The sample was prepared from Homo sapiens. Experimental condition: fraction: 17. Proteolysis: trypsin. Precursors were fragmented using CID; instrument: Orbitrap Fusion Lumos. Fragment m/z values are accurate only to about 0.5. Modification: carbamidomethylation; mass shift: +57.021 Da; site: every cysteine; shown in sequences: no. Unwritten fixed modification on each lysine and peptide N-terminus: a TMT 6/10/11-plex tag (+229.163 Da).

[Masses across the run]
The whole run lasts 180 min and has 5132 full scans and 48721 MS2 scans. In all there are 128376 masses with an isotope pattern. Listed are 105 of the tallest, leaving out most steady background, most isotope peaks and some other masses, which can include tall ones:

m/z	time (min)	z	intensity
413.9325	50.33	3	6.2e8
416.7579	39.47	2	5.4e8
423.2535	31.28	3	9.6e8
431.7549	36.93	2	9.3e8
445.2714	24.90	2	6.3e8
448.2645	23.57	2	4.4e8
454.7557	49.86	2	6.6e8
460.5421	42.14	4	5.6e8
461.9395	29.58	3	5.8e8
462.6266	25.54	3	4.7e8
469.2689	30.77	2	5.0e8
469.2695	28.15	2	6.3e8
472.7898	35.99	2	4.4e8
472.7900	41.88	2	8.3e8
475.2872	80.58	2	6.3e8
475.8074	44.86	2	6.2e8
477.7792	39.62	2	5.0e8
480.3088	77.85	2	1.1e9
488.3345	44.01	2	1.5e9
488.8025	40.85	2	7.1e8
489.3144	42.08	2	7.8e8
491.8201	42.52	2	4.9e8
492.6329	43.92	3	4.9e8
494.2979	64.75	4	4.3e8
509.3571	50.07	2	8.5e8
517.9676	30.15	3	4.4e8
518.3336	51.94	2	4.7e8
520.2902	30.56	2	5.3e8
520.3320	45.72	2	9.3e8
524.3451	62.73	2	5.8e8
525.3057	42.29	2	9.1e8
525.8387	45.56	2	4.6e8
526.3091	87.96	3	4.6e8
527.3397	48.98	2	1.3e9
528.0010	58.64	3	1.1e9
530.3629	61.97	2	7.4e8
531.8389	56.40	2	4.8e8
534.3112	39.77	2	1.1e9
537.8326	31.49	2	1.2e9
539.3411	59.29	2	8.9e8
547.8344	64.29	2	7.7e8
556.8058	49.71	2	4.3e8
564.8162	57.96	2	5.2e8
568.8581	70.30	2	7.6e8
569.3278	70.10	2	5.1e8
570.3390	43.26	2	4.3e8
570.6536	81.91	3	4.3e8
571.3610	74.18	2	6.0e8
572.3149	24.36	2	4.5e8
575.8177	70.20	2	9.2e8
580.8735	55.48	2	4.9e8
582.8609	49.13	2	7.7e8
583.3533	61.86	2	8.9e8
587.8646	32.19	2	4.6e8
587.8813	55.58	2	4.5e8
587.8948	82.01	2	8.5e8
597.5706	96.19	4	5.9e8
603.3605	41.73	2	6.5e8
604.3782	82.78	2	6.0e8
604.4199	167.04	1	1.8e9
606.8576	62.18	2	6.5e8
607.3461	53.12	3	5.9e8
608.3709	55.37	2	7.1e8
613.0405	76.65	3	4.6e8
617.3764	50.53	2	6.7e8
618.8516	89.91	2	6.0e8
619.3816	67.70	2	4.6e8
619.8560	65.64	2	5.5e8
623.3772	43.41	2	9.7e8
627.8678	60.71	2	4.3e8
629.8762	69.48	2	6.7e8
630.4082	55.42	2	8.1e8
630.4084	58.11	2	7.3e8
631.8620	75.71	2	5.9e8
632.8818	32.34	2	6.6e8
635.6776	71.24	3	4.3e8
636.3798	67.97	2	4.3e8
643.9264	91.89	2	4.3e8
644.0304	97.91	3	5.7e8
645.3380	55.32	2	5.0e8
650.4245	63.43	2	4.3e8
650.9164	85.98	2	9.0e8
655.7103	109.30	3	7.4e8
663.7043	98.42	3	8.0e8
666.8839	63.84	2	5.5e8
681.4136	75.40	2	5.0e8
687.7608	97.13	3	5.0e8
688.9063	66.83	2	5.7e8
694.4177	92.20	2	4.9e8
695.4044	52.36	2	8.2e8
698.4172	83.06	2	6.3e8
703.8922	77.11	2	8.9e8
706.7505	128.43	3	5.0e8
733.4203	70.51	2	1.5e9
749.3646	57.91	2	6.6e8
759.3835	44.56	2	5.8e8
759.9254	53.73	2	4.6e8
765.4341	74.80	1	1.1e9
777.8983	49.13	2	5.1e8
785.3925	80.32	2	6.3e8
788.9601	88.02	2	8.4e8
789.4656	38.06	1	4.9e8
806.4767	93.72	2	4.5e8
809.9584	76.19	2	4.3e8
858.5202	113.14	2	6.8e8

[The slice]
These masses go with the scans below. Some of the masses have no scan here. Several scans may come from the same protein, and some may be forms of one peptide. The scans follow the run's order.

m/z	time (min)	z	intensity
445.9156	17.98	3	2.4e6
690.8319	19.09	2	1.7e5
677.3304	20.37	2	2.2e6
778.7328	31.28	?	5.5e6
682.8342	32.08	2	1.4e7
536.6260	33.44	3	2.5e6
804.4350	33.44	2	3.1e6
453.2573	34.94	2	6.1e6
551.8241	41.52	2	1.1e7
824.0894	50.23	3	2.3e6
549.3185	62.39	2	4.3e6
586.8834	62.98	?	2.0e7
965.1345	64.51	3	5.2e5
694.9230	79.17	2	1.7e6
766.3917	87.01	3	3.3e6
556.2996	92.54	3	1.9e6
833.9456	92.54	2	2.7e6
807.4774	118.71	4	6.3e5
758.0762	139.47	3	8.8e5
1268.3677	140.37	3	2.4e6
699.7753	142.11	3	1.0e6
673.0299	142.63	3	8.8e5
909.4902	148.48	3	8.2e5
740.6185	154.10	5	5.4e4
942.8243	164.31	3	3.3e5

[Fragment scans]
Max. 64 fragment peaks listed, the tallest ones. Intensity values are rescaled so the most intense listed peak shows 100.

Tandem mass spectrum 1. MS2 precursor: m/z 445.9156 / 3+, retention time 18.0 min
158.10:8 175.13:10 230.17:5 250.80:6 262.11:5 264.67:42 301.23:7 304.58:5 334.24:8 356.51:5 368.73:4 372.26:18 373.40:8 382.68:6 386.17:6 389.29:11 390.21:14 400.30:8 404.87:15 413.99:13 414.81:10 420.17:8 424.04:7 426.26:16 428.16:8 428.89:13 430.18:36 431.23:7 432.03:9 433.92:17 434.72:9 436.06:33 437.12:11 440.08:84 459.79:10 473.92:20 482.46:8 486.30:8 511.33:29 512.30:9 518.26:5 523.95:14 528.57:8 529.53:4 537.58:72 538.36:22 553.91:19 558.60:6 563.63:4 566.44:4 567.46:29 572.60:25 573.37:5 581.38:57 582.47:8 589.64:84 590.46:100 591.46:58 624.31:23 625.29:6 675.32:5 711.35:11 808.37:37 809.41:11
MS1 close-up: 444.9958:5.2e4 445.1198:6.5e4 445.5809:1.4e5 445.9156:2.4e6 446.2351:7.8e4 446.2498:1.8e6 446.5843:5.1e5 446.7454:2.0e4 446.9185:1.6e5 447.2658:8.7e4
Match: AARPSSFQSR
Estimated confidence: near certain
From: Opioid growth factor receptor (OGFR, Q9NZT2)
Peak identities:
- 158.10: y1-NH3
- 175.13: y1
- 262.11: y2
- 264.67: b3²⁺
- 301.23: b1
- 372.26: b2
- 390.21: y3
- 400.30: b6²⁺
- 404.87: y7²⁺
- 440.08: p-H2O³⁺
- 473.92: b7²⁺ or y8-H2O²⁺
- 511.33: b3-NH3
- 512.30: b3-NH3 13C
- 518.26: y9²⁺
- 537.58: b8²⁺
- 581.38: b9²⁺
- 624.31: y5
- 711.35: y6
- 808.37: y7
- 809.41: y7 13C

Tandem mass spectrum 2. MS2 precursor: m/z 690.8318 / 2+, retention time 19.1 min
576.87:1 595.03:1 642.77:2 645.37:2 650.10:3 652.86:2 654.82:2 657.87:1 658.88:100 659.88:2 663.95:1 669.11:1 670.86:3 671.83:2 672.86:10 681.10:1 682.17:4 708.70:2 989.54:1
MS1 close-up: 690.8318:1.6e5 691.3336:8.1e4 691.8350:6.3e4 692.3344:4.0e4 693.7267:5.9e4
Match: TGNGPM[Oxidation]SVCGR
Estimated confidence: toss-up
From: Double-stranded RNA-binding protein Staufen homolog 1 (STAU1, O95793), if the peptide is right
Peak identities: none

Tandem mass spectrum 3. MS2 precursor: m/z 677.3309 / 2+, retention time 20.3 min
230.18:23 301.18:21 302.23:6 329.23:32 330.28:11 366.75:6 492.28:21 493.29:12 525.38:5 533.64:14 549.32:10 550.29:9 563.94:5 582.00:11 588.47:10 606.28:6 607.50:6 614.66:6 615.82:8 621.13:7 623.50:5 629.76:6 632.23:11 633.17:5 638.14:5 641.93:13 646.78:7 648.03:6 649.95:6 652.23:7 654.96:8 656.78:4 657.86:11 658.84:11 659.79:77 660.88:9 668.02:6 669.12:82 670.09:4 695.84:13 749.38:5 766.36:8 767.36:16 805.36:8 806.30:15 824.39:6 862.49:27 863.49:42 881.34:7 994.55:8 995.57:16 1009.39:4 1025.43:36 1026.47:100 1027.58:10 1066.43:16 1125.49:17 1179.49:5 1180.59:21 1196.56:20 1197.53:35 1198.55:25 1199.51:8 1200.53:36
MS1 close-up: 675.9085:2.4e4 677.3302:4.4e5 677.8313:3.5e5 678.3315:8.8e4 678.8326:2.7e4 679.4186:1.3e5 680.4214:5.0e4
Match: VYGGCGGNANR
Estimated confidence: near certain
From: Collagen alpha-1(VII) chain (COL7A1, Q02388)
Peak identities:
- 301.18: a1
- 329.23: b1
- 492.28: b2
- 549.32: b3
- 588.47: y6 or b4-H2O
- 606.28: b4
- 669.12: p-NH3²⁺
- 766.36: b5
- 862.49: y9 or b7-H2O
- 994.55: b8
- 1025.43: y10
- 1179.49: b10

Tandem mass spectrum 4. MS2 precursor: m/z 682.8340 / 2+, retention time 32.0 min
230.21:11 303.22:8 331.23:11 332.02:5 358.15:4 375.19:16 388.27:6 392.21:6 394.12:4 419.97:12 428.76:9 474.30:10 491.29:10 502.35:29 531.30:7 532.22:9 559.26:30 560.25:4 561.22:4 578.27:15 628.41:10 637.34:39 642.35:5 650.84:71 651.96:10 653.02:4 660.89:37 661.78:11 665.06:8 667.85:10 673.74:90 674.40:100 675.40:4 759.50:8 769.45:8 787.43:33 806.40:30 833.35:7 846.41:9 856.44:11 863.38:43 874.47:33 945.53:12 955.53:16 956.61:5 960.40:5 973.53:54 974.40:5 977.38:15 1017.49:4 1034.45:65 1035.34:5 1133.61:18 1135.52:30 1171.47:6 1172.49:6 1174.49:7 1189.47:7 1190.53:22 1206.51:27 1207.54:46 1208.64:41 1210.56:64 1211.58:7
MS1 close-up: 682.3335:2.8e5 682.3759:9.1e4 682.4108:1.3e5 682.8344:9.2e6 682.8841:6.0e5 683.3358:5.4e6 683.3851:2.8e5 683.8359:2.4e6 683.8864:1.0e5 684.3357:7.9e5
Match: TGNGPMSVCGR
Estimated confidence: near certain
From: Double-stranded RNA-binding protein Staufen homolog 1 (STAU1, O95793)
Peak identities:
- 303.22: a1
- 331.23: b1
- 375.19: y3-NH3
- 388.27: b2
- 392.21: y3
- 474.30: a3
- 491.29: y4
- 502.35: b3
- 531.30: a4
- 559.26: b4
- 561.22: y5-NH3
- 578.27: y5
- 628.41: a5
- 673.74: p-H2O²⁺
- 769.45: b6-H2O
- 787.43: b6
- 806.40: y7
- 846.41: y8-NH3 or a7
- 856.44: b7-H2O
- 863.38: y8
- 874.47: b7
- 945.53: a8
- 955.53: b8-H2O
- 960.40: y9-NH3
- 973.53: b8
- 974.40: b8 13C
- 977.38: y9
- 1017.49: y10-NH3
- 1034.45: y10
- 1035.34: y10 13C
- 1133.61: b9
- 1190.53: b10

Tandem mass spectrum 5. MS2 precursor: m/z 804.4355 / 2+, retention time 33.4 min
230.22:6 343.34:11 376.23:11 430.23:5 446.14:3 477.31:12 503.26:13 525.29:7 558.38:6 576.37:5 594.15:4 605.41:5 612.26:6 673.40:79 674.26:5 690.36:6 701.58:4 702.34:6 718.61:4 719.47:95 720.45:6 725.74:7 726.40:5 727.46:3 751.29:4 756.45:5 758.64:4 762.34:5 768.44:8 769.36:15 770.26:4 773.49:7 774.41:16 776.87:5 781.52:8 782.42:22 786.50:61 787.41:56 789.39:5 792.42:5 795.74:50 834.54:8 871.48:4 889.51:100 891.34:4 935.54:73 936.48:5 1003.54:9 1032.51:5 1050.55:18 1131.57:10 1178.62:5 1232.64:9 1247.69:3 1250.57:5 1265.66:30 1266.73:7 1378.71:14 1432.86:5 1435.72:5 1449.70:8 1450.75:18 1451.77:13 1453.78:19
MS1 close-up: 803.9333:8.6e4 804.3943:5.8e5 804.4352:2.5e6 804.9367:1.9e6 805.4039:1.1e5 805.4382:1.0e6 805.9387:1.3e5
Match: LSQDTDNQTK
Estimated confidence: near certain
From: F-box only protein 9 (FBXO9, Q9UK97)
Peak identities:
- 343.34: b1
- 376.23: y1
- 430.23: b2
- 477.31: y2
- 558.38: b3
- 605.41: y3
- 673.40: b4
- 674.26: b4 13C
- 702.34: y4-NH3
- 719.47: y4
- 720.45: y4 13C
- 756.45: b5-H2O
- 774.41: b5
- 795.74: p-H2O²⁺
- 834.54: y5
- 871.48: b6-H2O
- 889.51: b6
- 935.54: y6
- 936.48: y6 13C
- 1003.54: b7
- 1032.51: y7-H2O
- 1050.55: y7
- 1131.57: b8
- 1178.62: y8
- 1232.64: b9
- 1247.69: y9-H2O
- 1265.66: y9
- 1266.73: y9 13C

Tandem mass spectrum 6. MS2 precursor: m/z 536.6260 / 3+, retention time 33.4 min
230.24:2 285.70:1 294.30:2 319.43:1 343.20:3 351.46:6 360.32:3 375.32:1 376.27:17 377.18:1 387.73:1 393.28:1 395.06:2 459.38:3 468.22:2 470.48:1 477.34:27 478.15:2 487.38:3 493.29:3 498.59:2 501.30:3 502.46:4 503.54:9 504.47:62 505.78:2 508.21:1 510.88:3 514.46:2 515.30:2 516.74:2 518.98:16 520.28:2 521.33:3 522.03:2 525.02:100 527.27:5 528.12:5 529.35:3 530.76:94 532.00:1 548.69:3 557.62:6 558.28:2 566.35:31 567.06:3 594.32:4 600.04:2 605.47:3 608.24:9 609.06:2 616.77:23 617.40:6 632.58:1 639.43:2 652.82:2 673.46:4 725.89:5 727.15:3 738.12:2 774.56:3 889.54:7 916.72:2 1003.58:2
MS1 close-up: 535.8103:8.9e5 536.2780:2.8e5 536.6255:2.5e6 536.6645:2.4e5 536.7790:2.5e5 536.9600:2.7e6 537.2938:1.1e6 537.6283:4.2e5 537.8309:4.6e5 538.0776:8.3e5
The same neutral mass as scan 5, at another charge and at about the same time. Shared peaks include that scan's b1, b4, b5, b6, b7, y1, y2 and y3.
Match: LSQDTDNQTK
Estimated confidence: near certain
From: F-box only protein 9 (FBXO9, Q9UK97)
Peak identities:
- 343.20: b1
- 360.32: y4²⁺
- 376.27: y1
- 377.18: y1 13C
- 477.34: y2
- 478.15: y2 13C
- 493.29: b7-H2O²⁺
- 502.46: b7²⁺
- 530.76: p-H2O³⁺
- 566.35: b8²⁺
- 605.47: y3
- 608.24: b9-H2O²⁺ or b9-NH3²⁺
- 616.77: b9²⁺
- 673.46: b4
- 774.56: b5
- 889.54: b6
- 1003.58: b7

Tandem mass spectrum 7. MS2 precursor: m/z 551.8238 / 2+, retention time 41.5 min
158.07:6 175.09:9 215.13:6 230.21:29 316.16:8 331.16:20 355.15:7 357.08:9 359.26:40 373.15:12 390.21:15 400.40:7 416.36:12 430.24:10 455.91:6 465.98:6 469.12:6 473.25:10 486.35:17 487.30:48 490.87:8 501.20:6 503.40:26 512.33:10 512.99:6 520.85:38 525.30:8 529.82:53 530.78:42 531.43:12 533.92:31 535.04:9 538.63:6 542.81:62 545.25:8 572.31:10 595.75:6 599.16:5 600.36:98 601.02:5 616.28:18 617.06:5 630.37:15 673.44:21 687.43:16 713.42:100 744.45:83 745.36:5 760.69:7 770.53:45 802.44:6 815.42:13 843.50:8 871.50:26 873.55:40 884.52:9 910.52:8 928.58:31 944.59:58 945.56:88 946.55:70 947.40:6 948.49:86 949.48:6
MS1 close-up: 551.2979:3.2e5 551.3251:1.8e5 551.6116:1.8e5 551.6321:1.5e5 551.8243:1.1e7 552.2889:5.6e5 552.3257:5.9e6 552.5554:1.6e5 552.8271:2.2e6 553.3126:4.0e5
Match: EGAILGTGR
Estimated confidence: near certain
From: Cell division cycle-associated protein 3 (CDCA3, Q99618)
Peak identities:
- 158.07: y1-NH3
- 175.09: y1
- 215.13: y2-NH3
- 316.16: y3-NH3
- 331.16: a1
- 359.26: b1
- 373.15: y4-NH3
- 390.21: y4
- 416.36: b2
- 486.35: y5-NH3
- 487.30: b3
- 503.40: y5
- 542.81: p-H2O²⁺
- 600.36: b4
- 616.28: y6
- 687.43: y7
- 713.42: b5
- 744.45: y8
- 745.36: y8 13C
- 770.53: b6
- 843.50: a7
- 871.50: b7
- 910.52: b8-H2O
- 928.58: b8

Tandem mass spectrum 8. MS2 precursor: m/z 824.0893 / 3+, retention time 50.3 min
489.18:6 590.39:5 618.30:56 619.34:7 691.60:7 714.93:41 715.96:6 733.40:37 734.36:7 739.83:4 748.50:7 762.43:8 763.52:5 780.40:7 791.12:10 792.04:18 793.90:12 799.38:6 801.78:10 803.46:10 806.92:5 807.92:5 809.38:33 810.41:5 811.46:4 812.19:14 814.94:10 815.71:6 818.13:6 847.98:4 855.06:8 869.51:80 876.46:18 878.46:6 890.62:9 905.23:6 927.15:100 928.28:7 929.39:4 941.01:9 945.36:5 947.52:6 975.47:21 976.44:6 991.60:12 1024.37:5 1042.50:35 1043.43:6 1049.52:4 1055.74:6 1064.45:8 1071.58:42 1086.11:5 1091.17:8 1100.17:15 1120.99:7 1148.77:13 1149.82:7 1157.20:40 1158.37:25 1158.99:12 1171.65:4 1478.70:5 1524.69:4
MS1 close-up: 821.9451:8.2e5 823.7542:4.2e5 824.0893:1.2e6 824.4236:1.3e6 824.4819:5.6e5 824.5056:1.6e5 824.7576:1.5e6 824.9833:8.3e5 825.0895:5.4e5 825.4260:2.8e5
Match: VCTTAGGVPVTRPPDDSTSAPR
Estimated confidence: near certain
From: Collagen alpha-1(VII) chain (COL7A1, Q02388)
Peak identities:
- 489.18: b2
- 590.39: b3
- 618.30: y6
- 619.34: y6 13C
- 714.93: b12²⁺
- 733.40: y7
- 734.36: y7 13C
- 748.50: y14²⁺
- 762.43: b5
- 812.19: b14²⁺
- 855.06: y17²⁺
- 869.51: b15²⁺
- 876.46: b7
- 890.62: y18²⁺
- 927.15: b16²⁺
- 941.01: y19²⁺
- 945.36: y9
- 947.52: a8
- 975.47: b8
- 976.44: b8 13C
- 991.60: y20²⁺
- 1042.50: y10
- 1043.43: y10 13C
- 1064.45: b19²⁺
- 1071.58: y21²⁺
- 1091.17: b20-H2O²⁺
- 1100.17: b20²⁺
- 1148.77: b21²⁺
- 1171.65: b10
- 1478.70: y14-NH3

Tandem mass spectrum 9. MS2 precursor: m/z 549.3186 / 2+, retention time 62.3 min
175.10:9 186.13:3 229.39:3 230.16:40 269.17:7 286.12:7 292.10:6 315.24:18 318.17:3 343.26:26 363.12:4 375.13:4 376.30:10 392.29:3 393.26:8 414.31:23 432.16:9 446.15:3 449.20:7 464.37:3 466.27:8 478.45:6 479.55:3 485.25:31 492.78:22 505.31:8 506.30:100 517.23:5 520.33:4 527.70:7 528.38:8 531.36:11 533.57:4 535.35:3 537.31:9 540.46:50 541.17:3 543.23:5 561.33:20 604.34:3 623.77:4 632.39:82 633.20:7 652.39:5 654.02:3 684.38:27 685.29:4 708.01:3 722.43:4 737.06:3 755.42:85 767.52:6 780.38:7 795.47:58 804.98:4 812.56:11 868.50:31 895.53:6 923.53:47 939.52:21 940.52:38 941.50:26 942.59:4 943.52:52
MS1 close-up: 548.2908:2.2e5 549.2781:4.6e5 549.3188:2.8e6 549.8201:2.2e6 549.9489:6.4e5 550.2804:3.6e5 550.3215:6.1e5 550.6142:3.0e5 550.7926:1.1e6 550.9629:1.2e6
Match: IAFAYQR
Estimated confidence: near certain
From: Annexin A2 (ANXA2, P07355)
Peak identities:
- 175.10: y1
- 269.17: y4²⁺
- 286.12: y2-NH3
- 315.24: a1
- 343.26: b1
- 414.31: b2
- 449.20: y3-NH3
- 466.27: y3
- 520.33: y4-NH3
- 537.31: y4
- 540.46: p-H2O²⁺
- 561.33: b3
- 632.39: b4
- 633.20: b4 13C
- 684.38: y5
- 685.29: y5 13C
- 755.42: y6
- 767.52: a5
- 795.47: b5
- 895.53: a6
- 923.53: b6

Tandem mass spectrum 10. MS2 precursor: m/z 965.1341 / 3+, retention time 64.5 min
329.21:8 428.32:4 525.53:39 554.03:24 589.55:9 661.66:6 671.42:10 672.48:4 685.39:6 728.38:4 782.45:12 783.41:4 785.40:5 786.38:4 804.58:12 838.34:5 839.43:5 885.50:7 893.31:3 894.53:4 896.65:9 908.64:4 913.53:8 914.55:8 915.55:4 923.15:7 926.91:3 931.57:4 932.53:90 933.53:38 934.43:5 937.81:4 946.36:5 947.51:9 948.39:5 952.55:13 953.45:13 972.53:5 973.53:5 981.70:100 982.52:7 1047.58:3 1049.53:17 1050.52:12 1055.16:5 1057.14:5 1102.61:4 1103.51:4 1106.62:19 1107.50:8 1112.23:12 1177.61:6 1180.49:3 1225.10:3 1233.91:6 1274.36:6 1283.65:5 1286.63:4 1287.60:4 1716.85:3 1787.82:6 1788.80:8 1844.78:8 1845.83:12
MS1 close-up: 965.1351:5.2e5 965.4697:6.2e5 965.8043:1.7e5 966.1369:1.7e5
Match: GTP[Oxidation]GIGGFP[Oxidation]GPSGNDGSAGPP[Oxidation]GPP[Oxidation]GSVGPR
Estimated confidence: likely
From: Collagen alpha-1(VII) chain (COL7A1, Q02388), if the peptide is right
Peak identities:
- 329.21: y3
- 428.32: y4
- 525.53: y11²⁺
- 554.03: y12²⁺
- 589.55: y13²⁺
- 671.42: b5
- 672.48: b5 13C
- 685.39: y7
- 728.38: b6
- 782.45: y8
- 783.41: y8 13C
- 785.40: b7
- 804.58: y18²⁺
- 839.43: y9
- 885.50: b18-H2O²⁺
- 894.53: b18²⁺
- 896.65: y20²⁺
- 914.55: b8-H2O
- 915.55: b8-H2O 13C
- 923.15: b19²⁺
- 932.53: b8
- 933.53: b8 13C
- 952.55: y10
- 972.53: y22-H2O²⁺
- 981.70: y22²⁺
- 1047.58: b22-H2O²⁺
- 1049.53: y11
- 1050.52: y11 13C
- 1055.16: y23²⁺
- 1102.61: b10
- 1103.51: b10 13C
- 1106.62: y12
- 1107.50: y12 13C
- 1112.23: y25²⁺
- 1177.61: y13
- 1274.36: b27-H2O²⁺
- 1286.63: b12
- 1287.60: b12 13C
- 1716.85: b17
- 1787.82: b18
- 1844.78: b19
- 1845.83: b19 13C

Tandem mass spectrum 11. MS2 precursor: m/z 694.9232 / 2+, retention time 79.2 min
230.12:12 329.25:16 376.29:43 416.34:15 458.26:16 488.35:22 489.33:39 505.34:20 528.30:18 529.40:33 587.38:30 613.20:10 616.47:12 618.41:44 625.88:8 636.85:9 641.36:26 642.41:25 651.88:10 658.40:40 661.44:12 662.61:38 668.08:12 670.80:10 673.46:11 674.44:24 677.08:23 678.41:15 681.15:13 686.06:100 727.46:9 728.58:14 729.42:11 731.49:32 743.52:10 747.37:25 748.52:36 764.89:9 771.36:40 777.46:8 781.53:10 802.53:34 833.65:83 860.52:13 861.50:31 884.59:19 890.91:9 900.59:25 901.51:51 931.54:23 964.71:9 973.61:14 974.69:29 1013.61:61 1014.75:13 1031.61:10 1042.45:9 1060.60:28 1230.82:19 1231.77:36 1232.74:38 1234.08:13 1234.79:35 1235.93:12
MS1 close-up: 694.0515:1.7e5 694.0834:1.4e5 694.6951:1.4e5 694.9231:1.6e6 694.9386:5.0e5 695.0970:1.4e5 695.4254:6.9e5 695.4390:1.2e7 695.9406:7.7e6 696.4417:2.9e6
Match: VEEAILEK
Estimated confidence: near certain
From: Coiled-coil domain-containing protein 127 (CCDC127, Q96BQ5)
Peak identities:
- 329.25: b1
- 376.29: y1
- 458.26: b2
- 505.34: y2
- 587.38: b3
- 618.41: y3
- 658.40: b4
- 686.06: p-H2O²⁺
- 731.49: y4
- 771.36: b5
- 802.53: y5
- 884.59: b6
- 931.54: y6
- 1013.61: b7
- 1014.75: b7 13C
- 1060.60: y7

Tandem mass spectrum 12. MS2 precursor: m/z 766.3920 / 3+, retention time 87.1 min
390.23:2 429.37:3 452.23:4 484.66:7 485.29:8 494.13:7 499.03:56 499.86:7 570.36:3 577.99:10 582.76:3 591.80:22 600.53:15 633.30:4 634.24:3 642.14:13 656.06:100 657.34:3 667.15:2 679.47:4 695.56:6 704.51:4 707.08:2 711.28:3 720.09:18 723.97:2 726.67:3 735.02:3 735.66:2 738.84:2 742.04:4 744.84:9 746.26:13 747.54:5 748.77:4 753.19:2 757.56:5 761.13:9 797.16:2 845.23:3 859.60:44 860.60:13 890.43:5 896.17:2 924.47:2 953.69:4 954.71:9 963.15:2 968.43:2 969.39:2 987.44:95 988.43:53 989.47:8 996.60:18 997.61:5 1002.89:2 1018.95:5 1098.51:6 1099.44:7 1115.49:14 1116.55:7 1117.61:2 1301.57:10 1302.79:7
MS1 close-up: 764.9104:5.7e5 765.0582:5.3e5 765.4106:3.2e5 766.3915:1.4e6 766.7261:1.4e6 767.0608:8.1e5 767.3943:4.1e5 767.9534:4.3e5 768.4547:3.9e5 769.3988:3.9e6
Match: AQGFLLHWQPEGGQEQSR
Estimated confidence: near certain
From: Collagen alpha-1(VII) chain (COL7A1, Q02388)
Peak identities:
- 390.23: y3
- 429.37: b2
- 485.29: y9-H2O²⁺
- 494.13: y9²⁺
- 499.03: b7²⁺
- 591.80: b8²⁺
- 633.30: b4
- 656.06: b9²⁺
- 720.09: y12²⁺
- 859.60: b6
- 860.60: b6 13C
- 954.71: b15²⁺
- 969.39: y9-H2O
- 987.44: y9
- 988.43: y9 13C
- 996.60: b7
- 997.61: b7 13C
- 1098.51: y10-NH3
- 1115.49: y10
- 1116.55: y10 13C
- 1301.57: y11

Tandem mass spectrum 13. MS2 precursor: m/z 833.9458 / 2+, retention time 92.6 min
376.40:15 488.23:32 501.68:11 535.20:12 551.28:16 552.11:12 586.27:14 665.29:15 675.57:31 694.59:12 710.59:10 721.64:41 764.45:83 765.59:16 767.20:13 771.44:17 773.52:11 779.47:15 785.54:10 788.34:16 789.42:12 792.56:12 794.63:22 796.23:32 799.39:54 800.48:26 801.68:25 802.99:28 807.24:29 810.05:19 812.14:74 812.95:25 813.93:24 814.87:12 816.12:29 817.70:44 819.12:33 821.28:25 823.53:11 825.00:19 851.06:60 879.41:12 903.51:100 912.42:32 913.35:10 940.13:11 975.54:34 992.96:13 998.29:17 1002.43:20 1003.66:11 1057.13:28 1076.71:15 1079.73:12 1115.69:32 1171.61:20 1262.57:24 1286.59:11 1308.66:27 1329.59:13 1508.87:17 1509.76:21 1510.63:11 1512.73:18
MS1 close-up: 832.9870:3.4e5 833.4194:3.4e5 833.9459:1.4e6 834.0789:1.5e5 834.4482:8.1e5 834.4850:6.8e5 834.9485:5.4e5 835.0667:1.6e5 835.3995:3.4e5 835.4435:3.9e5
Match: ETQSLDVIFTER
Estimated confidence: near certain
From: Intraflagellar transport protein 74 homolog (IFT74, Q96LB3)
Peak identities:
- 665.29: y5
- 675.57: b4
- 764.45: y6
- 765.59: y6 13C
- 771.44: b5-NH3
- 788.34: b5
- 825.00: p-H2O²⁺
- 879.41: y7
- 903.51: b6
- 975.54: y8-NH3
- 1002.43: b7
- 1079.73: y9
- 1115.69: b8
- 1262.57: b9
- 1308.66: y11

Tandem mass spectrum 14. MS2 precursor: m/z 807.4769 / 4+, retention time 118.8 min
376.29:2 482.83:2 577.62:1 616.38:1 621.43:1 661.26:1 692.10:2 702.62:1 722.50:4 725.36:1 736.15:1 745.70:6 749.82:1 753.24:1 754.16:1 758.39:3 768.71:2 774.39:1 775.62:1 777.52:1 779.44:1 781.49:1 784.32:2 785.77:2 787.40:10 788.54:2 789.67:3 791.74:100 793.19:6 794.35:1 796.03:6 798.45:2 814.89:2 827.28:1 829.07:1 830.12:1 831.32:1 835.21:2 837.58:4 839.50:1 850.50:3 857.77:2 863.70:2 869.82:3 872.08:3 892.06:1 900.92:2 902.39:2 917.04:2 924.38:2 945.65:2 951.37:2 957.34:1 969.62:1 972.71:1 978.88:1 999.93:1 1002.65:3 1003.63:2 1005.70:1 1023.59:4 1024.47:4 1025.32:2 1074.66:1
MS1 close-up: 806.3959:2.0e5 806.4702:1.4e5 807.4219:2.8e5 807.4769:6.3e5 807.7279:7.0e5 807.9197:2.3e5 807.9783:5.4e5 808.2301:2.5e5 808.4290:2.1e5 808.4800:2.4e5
Match: SYSM[Oxidation]IVNNLLKPISVEGSSKK
Estimated confidence: very likely
From: Calcyclin-binding protein (CACYBP, Q9HB71)
Peak identities:
- 376.29: y1
- 482.83: y5²⁺
- 745.70: y10²⁺
- 924.38: y11²⁺
- 1023.59: b7-NH3

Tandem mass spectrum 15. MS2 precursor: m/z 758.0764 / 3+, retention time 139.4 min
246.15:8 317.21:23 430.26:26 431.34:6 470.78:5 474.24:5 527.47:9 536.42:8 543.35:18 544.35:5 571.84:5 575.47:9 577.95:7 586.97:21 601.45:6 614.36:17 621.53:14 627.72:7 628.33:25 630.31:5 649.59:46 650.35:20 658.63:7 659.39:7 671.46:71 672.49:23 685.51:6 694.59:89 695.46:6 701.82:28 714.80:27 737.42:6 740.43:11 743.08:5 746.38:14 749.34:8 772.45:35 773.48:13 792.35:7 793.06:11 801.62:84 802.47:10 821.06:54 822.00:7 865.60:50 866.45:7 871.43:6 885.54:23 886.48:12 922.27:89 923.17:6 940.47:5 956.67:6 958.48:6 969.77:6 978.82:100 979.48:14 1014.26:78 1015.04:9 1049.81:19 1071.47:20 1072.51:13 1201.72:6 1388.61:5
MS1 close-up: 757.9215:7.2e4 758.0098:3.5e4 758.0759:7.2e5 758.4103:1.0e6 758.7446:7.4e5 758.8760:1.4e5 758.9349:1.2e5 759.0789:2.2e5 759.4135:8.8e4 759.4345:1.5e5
Match: EDPWNSITSGALTGAILAAR
Estimated confidence: near certain
From: Mitochondrial import inner membrane translocase subunit Tim17-A (TIMM17A, Q99595)
Peak identities:
- 246.15: y2
- 317.21: y3
- 430.26: y4
- 431.34: y4 13C
- 474.24: b2
- 543.35: y5
- 544.35: y5 13C
- 586.97: b8²⁺
- 601.45: y13²⁺
- 614.36: y6
- 630.31: b9²⁺
- 671.46: y7
- 672.49: y7 13C
- 685.51: b11-H2O²⁺
- 694.59: b11²⁺
- 701.82: y15²⁺
- 772.45: y8
- 773.48: y8 13C
- 792.35: b13-H2O²⁺
- 801.62: b13²⁺
- 821.06: b14-H2O²⁺
- 865.60: b15²⁺
- 871.43: b5
- 885.54: y9
- 886.48: y9 13C
- 922.27: b16²⁺
- 940.47: b6-H2O
- 956.67: y10
- 958.48: b6
- 978.82: b17²⁺
- 1014.26: b18²⁺
- 1049.81: b19²⁺
- 1071.47: b7
- 1072.51: b7 13C
- 1201.72: y13

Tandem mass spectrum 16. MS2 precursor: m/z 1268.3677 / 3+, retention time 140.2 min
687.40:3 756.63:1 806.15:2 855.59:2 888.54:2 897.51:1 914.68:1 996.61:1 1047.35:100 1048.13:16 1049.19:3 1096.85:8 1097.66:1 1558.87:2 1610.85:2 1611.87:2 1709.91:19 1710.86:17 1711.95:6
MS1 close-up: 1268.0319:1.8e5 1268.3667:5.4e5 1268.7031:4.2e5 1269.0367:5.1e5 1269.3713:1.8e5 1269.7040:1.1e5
Match: no reliable match

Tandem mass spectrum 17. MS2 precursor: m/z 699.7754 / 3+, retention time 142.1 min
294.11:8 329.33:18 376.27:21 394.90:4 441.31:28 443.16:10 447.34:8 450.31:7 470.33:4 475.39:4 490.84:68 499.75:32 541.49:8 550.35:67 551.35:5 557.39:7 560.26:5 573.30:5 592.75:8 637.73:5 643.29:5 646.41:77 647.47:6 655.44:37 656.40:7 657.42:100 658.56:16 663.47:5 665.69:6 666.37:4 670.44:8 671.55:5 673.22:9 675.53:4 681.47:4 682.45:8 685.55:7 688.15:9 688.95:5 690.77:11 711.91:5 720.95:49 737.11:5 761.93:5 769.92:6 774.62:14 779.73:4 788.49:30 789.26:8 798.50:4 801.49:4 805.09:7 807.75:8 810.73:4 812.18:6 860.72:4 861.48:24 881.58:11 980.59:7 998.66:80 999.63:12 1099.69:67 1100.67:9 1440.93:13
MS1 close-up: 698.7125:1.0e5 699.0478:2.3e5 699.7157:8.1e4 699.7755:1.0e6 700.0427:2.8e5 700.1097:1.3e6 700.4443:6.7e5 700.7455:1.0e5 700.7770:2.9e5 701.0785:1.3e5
Match: TIIIQTVPTLMPLAK
Estimated confidence: near certain
From: Cyclic AMP-dependent transcription factor ATF-6 alpha (ATF6, P18850)
Peak identities:
- 329.33: y4²⁺
- 376.27: y1
- 394.90: y5²⁺
- 447.34: y2
- 490.84: b7-H2O²⁺
- 499.75: b7²⁺
- 541.49: y8-H2O²⁺
- 550.35: y8²⁺
- 557.39: b3
- 560.26: y3
- 646.41: b10-H2O²⁺
- 655.44: b10²⁺
- 657.42: y4
- 658.56: y4 13C
- 670.44: b4
- 711.91: b11-H2O²⁺
- 720.95: b11²⁺
- 761.93: y12-H2O²⁺
- 788.49: y5
- 798.50: b5
- 861.48: b14²⁺
- 881.58: b6-H2O
- 998.66: b7
- 999.63: b7 13C
- 1099.69: y8
- 1100.67: y8 13C
- 1440.93: b11

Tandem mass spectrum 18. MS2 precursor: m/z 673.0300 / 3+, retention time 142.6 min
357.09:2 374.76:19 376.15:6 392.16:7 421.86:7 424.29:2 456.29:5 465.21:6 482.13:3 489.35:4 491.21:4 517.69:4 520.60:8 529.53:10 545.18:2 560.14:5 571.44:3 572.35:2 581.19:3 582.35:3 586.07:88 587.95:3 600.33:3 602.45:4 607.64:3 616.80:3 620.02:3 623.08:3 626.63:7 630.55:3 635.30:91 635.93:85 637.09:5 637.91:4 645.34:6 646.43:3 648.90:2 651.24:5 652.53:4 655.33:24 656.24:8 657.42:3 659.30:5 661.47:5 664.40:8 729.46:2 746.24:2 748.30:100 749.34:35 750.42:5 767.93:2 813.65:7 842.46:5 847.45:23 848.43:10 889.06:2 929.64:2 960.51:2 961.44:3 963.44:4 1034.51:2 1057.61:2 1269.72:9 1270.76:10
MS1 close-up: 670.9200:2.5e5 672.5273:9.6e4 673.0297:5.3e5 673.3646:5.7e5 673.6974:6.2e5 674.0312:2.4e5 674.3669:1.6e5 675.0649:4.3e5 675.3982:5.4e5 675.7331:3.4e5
Match: EVLSALSQLVPCVGCR
Estimated confidence: near certain
From: Gametogenetin-binding protein 2 (GGNBP2, Q9H3C7)
Peak identities:
- 374.76: y6²⁺
- 392.16: y3
- 491.21: y4
- 529.53: b8²⁺
- 571.44: b3
- 586.07: b9²⁺
- 635.30: b10²⁺
- 651.24: y5
- 729.46: b5
- 748.30: y6
- 749.34: y6 13C
- 842.46: b6
- 847.45: y7
- 848.43: y7 13C
- 929.64: b7
- 960.51: y8
- 1057.61: b8
- 1269.72: b10

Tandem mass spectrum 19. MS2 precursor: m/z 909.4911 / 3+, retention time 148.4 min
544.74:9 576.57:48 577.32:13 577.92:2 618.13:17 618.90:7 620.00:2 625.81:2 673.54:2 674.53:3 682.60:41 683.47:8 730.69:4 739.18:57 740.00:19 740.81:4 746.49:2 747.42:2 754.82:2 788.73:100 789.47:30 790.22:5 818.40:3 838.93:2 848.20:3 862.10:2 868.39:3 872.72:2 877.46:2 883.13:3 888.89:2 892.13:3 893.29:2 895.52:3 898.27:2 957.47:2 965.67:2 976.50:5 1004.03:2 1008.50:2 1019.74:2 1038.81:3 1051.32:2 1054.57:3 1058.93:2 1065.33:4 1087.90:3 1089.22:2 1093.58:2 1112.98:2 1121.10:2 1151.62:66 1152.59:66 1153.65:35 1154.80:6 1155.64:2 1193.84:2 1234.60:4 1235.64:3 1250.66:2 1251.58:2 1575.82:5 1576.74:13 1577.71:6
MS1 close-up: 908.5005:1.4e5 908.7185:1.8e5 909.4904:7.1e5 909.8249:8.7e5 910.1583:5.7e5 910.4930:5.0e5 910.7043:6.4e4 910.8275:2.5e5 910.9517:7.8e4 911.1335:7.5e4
Match: ELFQEMNIELVPPYM[Oxidation]IASK
Estimated confidence: near certain
From: Actin-like protein 6A (ACTL6A, O96019)
Peak identities:
- 576.57: y8²⁺
- 618.13: b8²⁺
- 625.81: y9²⁺
- 682.60: y10²⁺ or b9²⁺
- 739.18: b10²⁺
- 747.42: b4
- 788.73: b11²⁺
- 1151.62: y8
- 1234.60: b8
- 1235.64: b8 13C
- 1250.66: y9
- 1575.82: b11

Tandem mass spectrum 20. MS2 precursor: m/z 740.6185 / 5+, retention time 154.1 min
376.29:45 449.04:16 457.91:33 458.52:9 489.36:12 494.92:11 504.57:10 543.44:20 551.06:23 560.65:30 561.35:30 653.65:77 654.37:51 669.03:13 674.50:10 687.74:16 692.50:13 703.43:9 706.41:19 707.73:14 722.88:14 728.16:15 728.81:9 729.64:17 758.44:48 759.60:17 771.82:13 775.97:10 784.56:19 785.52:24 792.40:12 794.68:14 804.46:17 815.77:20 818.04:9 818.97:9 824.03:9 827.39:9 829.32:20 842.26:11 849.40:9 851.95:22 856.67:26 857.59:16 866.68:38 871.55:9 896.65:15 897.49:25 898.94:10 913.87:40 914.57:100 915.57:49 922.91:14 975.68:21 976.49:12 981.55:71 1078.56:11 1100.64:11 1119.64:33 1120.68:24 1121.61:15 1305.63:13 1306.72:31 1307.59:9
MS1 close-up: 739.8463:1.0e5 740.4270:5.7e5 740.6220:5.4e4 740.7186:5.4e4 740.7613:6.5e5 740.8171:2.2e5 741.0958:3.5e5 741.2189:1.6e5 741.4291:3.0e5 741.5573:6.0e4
Match: unidentified

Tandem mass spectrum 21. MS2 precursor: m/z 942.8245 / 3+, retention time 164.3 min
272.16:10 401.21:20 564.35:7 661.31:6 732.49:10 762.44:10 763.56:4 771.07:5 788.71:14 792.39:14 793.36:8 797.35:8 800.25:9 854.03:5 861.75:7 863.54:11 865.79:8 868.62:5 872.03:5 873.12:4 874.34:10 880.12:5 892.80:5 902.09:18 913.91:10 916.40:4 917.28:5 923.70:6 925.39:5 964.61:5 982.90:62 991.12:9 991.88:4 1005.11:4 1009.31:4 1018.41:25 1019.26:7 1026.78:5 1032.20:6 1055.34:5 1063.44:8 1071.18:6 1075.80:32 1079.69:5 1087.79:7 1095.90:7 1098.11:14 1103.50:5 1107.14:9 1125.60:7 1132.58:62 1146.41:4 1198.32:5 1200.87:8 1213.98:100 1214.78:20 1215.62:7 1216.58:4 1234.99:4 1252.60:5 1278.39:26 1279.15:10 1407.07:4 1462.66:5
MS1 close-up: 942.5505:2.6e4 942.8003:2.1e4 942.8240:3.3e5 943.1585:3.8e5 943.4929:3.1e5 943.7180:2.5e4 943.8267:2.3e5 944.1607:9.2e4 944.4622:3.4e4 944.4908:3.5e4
Match: FGQVTPM[Oxidation]EVDILFQLADLYEPR
Estimated confidence: very likely
From: Electrogenic aspartate/glutamate antiporter SLC25A13, mitochondrial (SLC25A13, Q9UJS0)
Peak identities:
- 272.16: y2
- 401.21: y3
- 564.35: y4
- 661.31: b4
- 762.44: b5
- 763.56: b5 13C
- 788.71: b12²⁺
- 792.39: y6
- 793.36: y6 13C
- 863.54: y7
- 902.09: y15-H2O²⁺
- 982.90: b15²⁺
- 1018.41: b16²⁺
- 1075.80: b17²⁺
- 1132.58: b18²⁺
- 1213.98: b19²⁺
- 1278.39: b20²⁺
- 1462.66: b11

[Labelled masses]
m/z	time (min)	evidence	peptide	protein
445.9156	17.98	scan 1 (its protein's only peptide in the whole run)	AARPSSFQSR	OGFR (rests on one peptide)
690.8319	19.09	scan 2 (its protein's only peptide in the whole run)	TGNGPM[Oxidation]SVCGR (uncertain)	STAU1, if the peptide is right (rests on one peptide)
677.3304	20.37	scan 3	VYGGCGGNANR	COL7A1
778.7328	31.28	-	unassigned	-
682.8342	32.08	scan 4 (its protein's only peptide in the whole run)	TGNGPMSVCGR	STAU1 (rests on one peptide)
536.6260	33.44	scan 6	LSQDTDNQTK	FBXO9
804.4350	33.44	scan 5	LSQDTDNQTK	FBXO9
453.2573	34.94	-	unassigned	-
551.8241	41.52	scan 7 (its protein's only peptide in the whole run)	EGAILGTGR	CDCA3 (rests on one peptide)
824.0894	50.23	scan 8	VCTTAGGVPVTRPPDDSTSAPR	COL7A1
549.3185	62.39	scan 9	IAFAYQR	ANXA2
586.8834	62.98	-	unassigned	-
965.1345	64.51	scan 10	GTP[Oxidation]GIGGFP[Oxidation]GPSGNDGSAGPP[Oxidation]GPP[Oxidation]GSVGPR (uncertain)	COL7A1, if the peptide is right
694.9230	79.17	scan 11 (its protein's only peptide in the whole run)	VEEAILEK	CCDC127 (rests on one peptide)
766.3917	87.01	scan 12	AQGFLLHWQPEGGQEQSR	COL7A1
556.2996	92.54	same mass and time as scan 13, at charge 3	ETQSLDVIFTER	IFT74
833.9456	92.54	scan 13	ETQSLDVIFTER	IFT74
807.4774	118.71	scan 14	SYSM[Oxidation]IVNNLLKPISVEGSSKK	CACYBP
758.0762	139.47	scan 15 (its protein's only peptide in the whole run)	EDPWNSITSGALTGAILAAR	TIMM17A (rests on one peptide)
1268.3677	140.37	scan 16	unassigned	-
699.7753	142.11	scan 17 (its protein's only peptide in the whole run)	TIIIQTVPTLMPLAK	ATF6 (rests on one peptide)
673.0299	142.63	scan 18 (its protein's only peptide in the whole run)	EVLSALSQLVPCVGCR	GGNBP2 (rests on one peptide)
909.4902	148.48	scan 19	ELFQEMNIELVPPYM[Oxidation]IASK	ACTL6A
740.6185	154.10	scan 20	unassigned	-
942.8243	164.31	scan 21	FGQVTPM[Oxidation]EVDILFQLADLYEPR	SLC25A13

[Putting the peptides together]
- Scans 3, 8 and 12: 3 peptides of Collagen alpha-1(VII) chain (COL7A1, Q02388). These scans cover residues 215-236, 893-910 and 2908-2918 of its 2944 residues. Scan 10 may belong here too.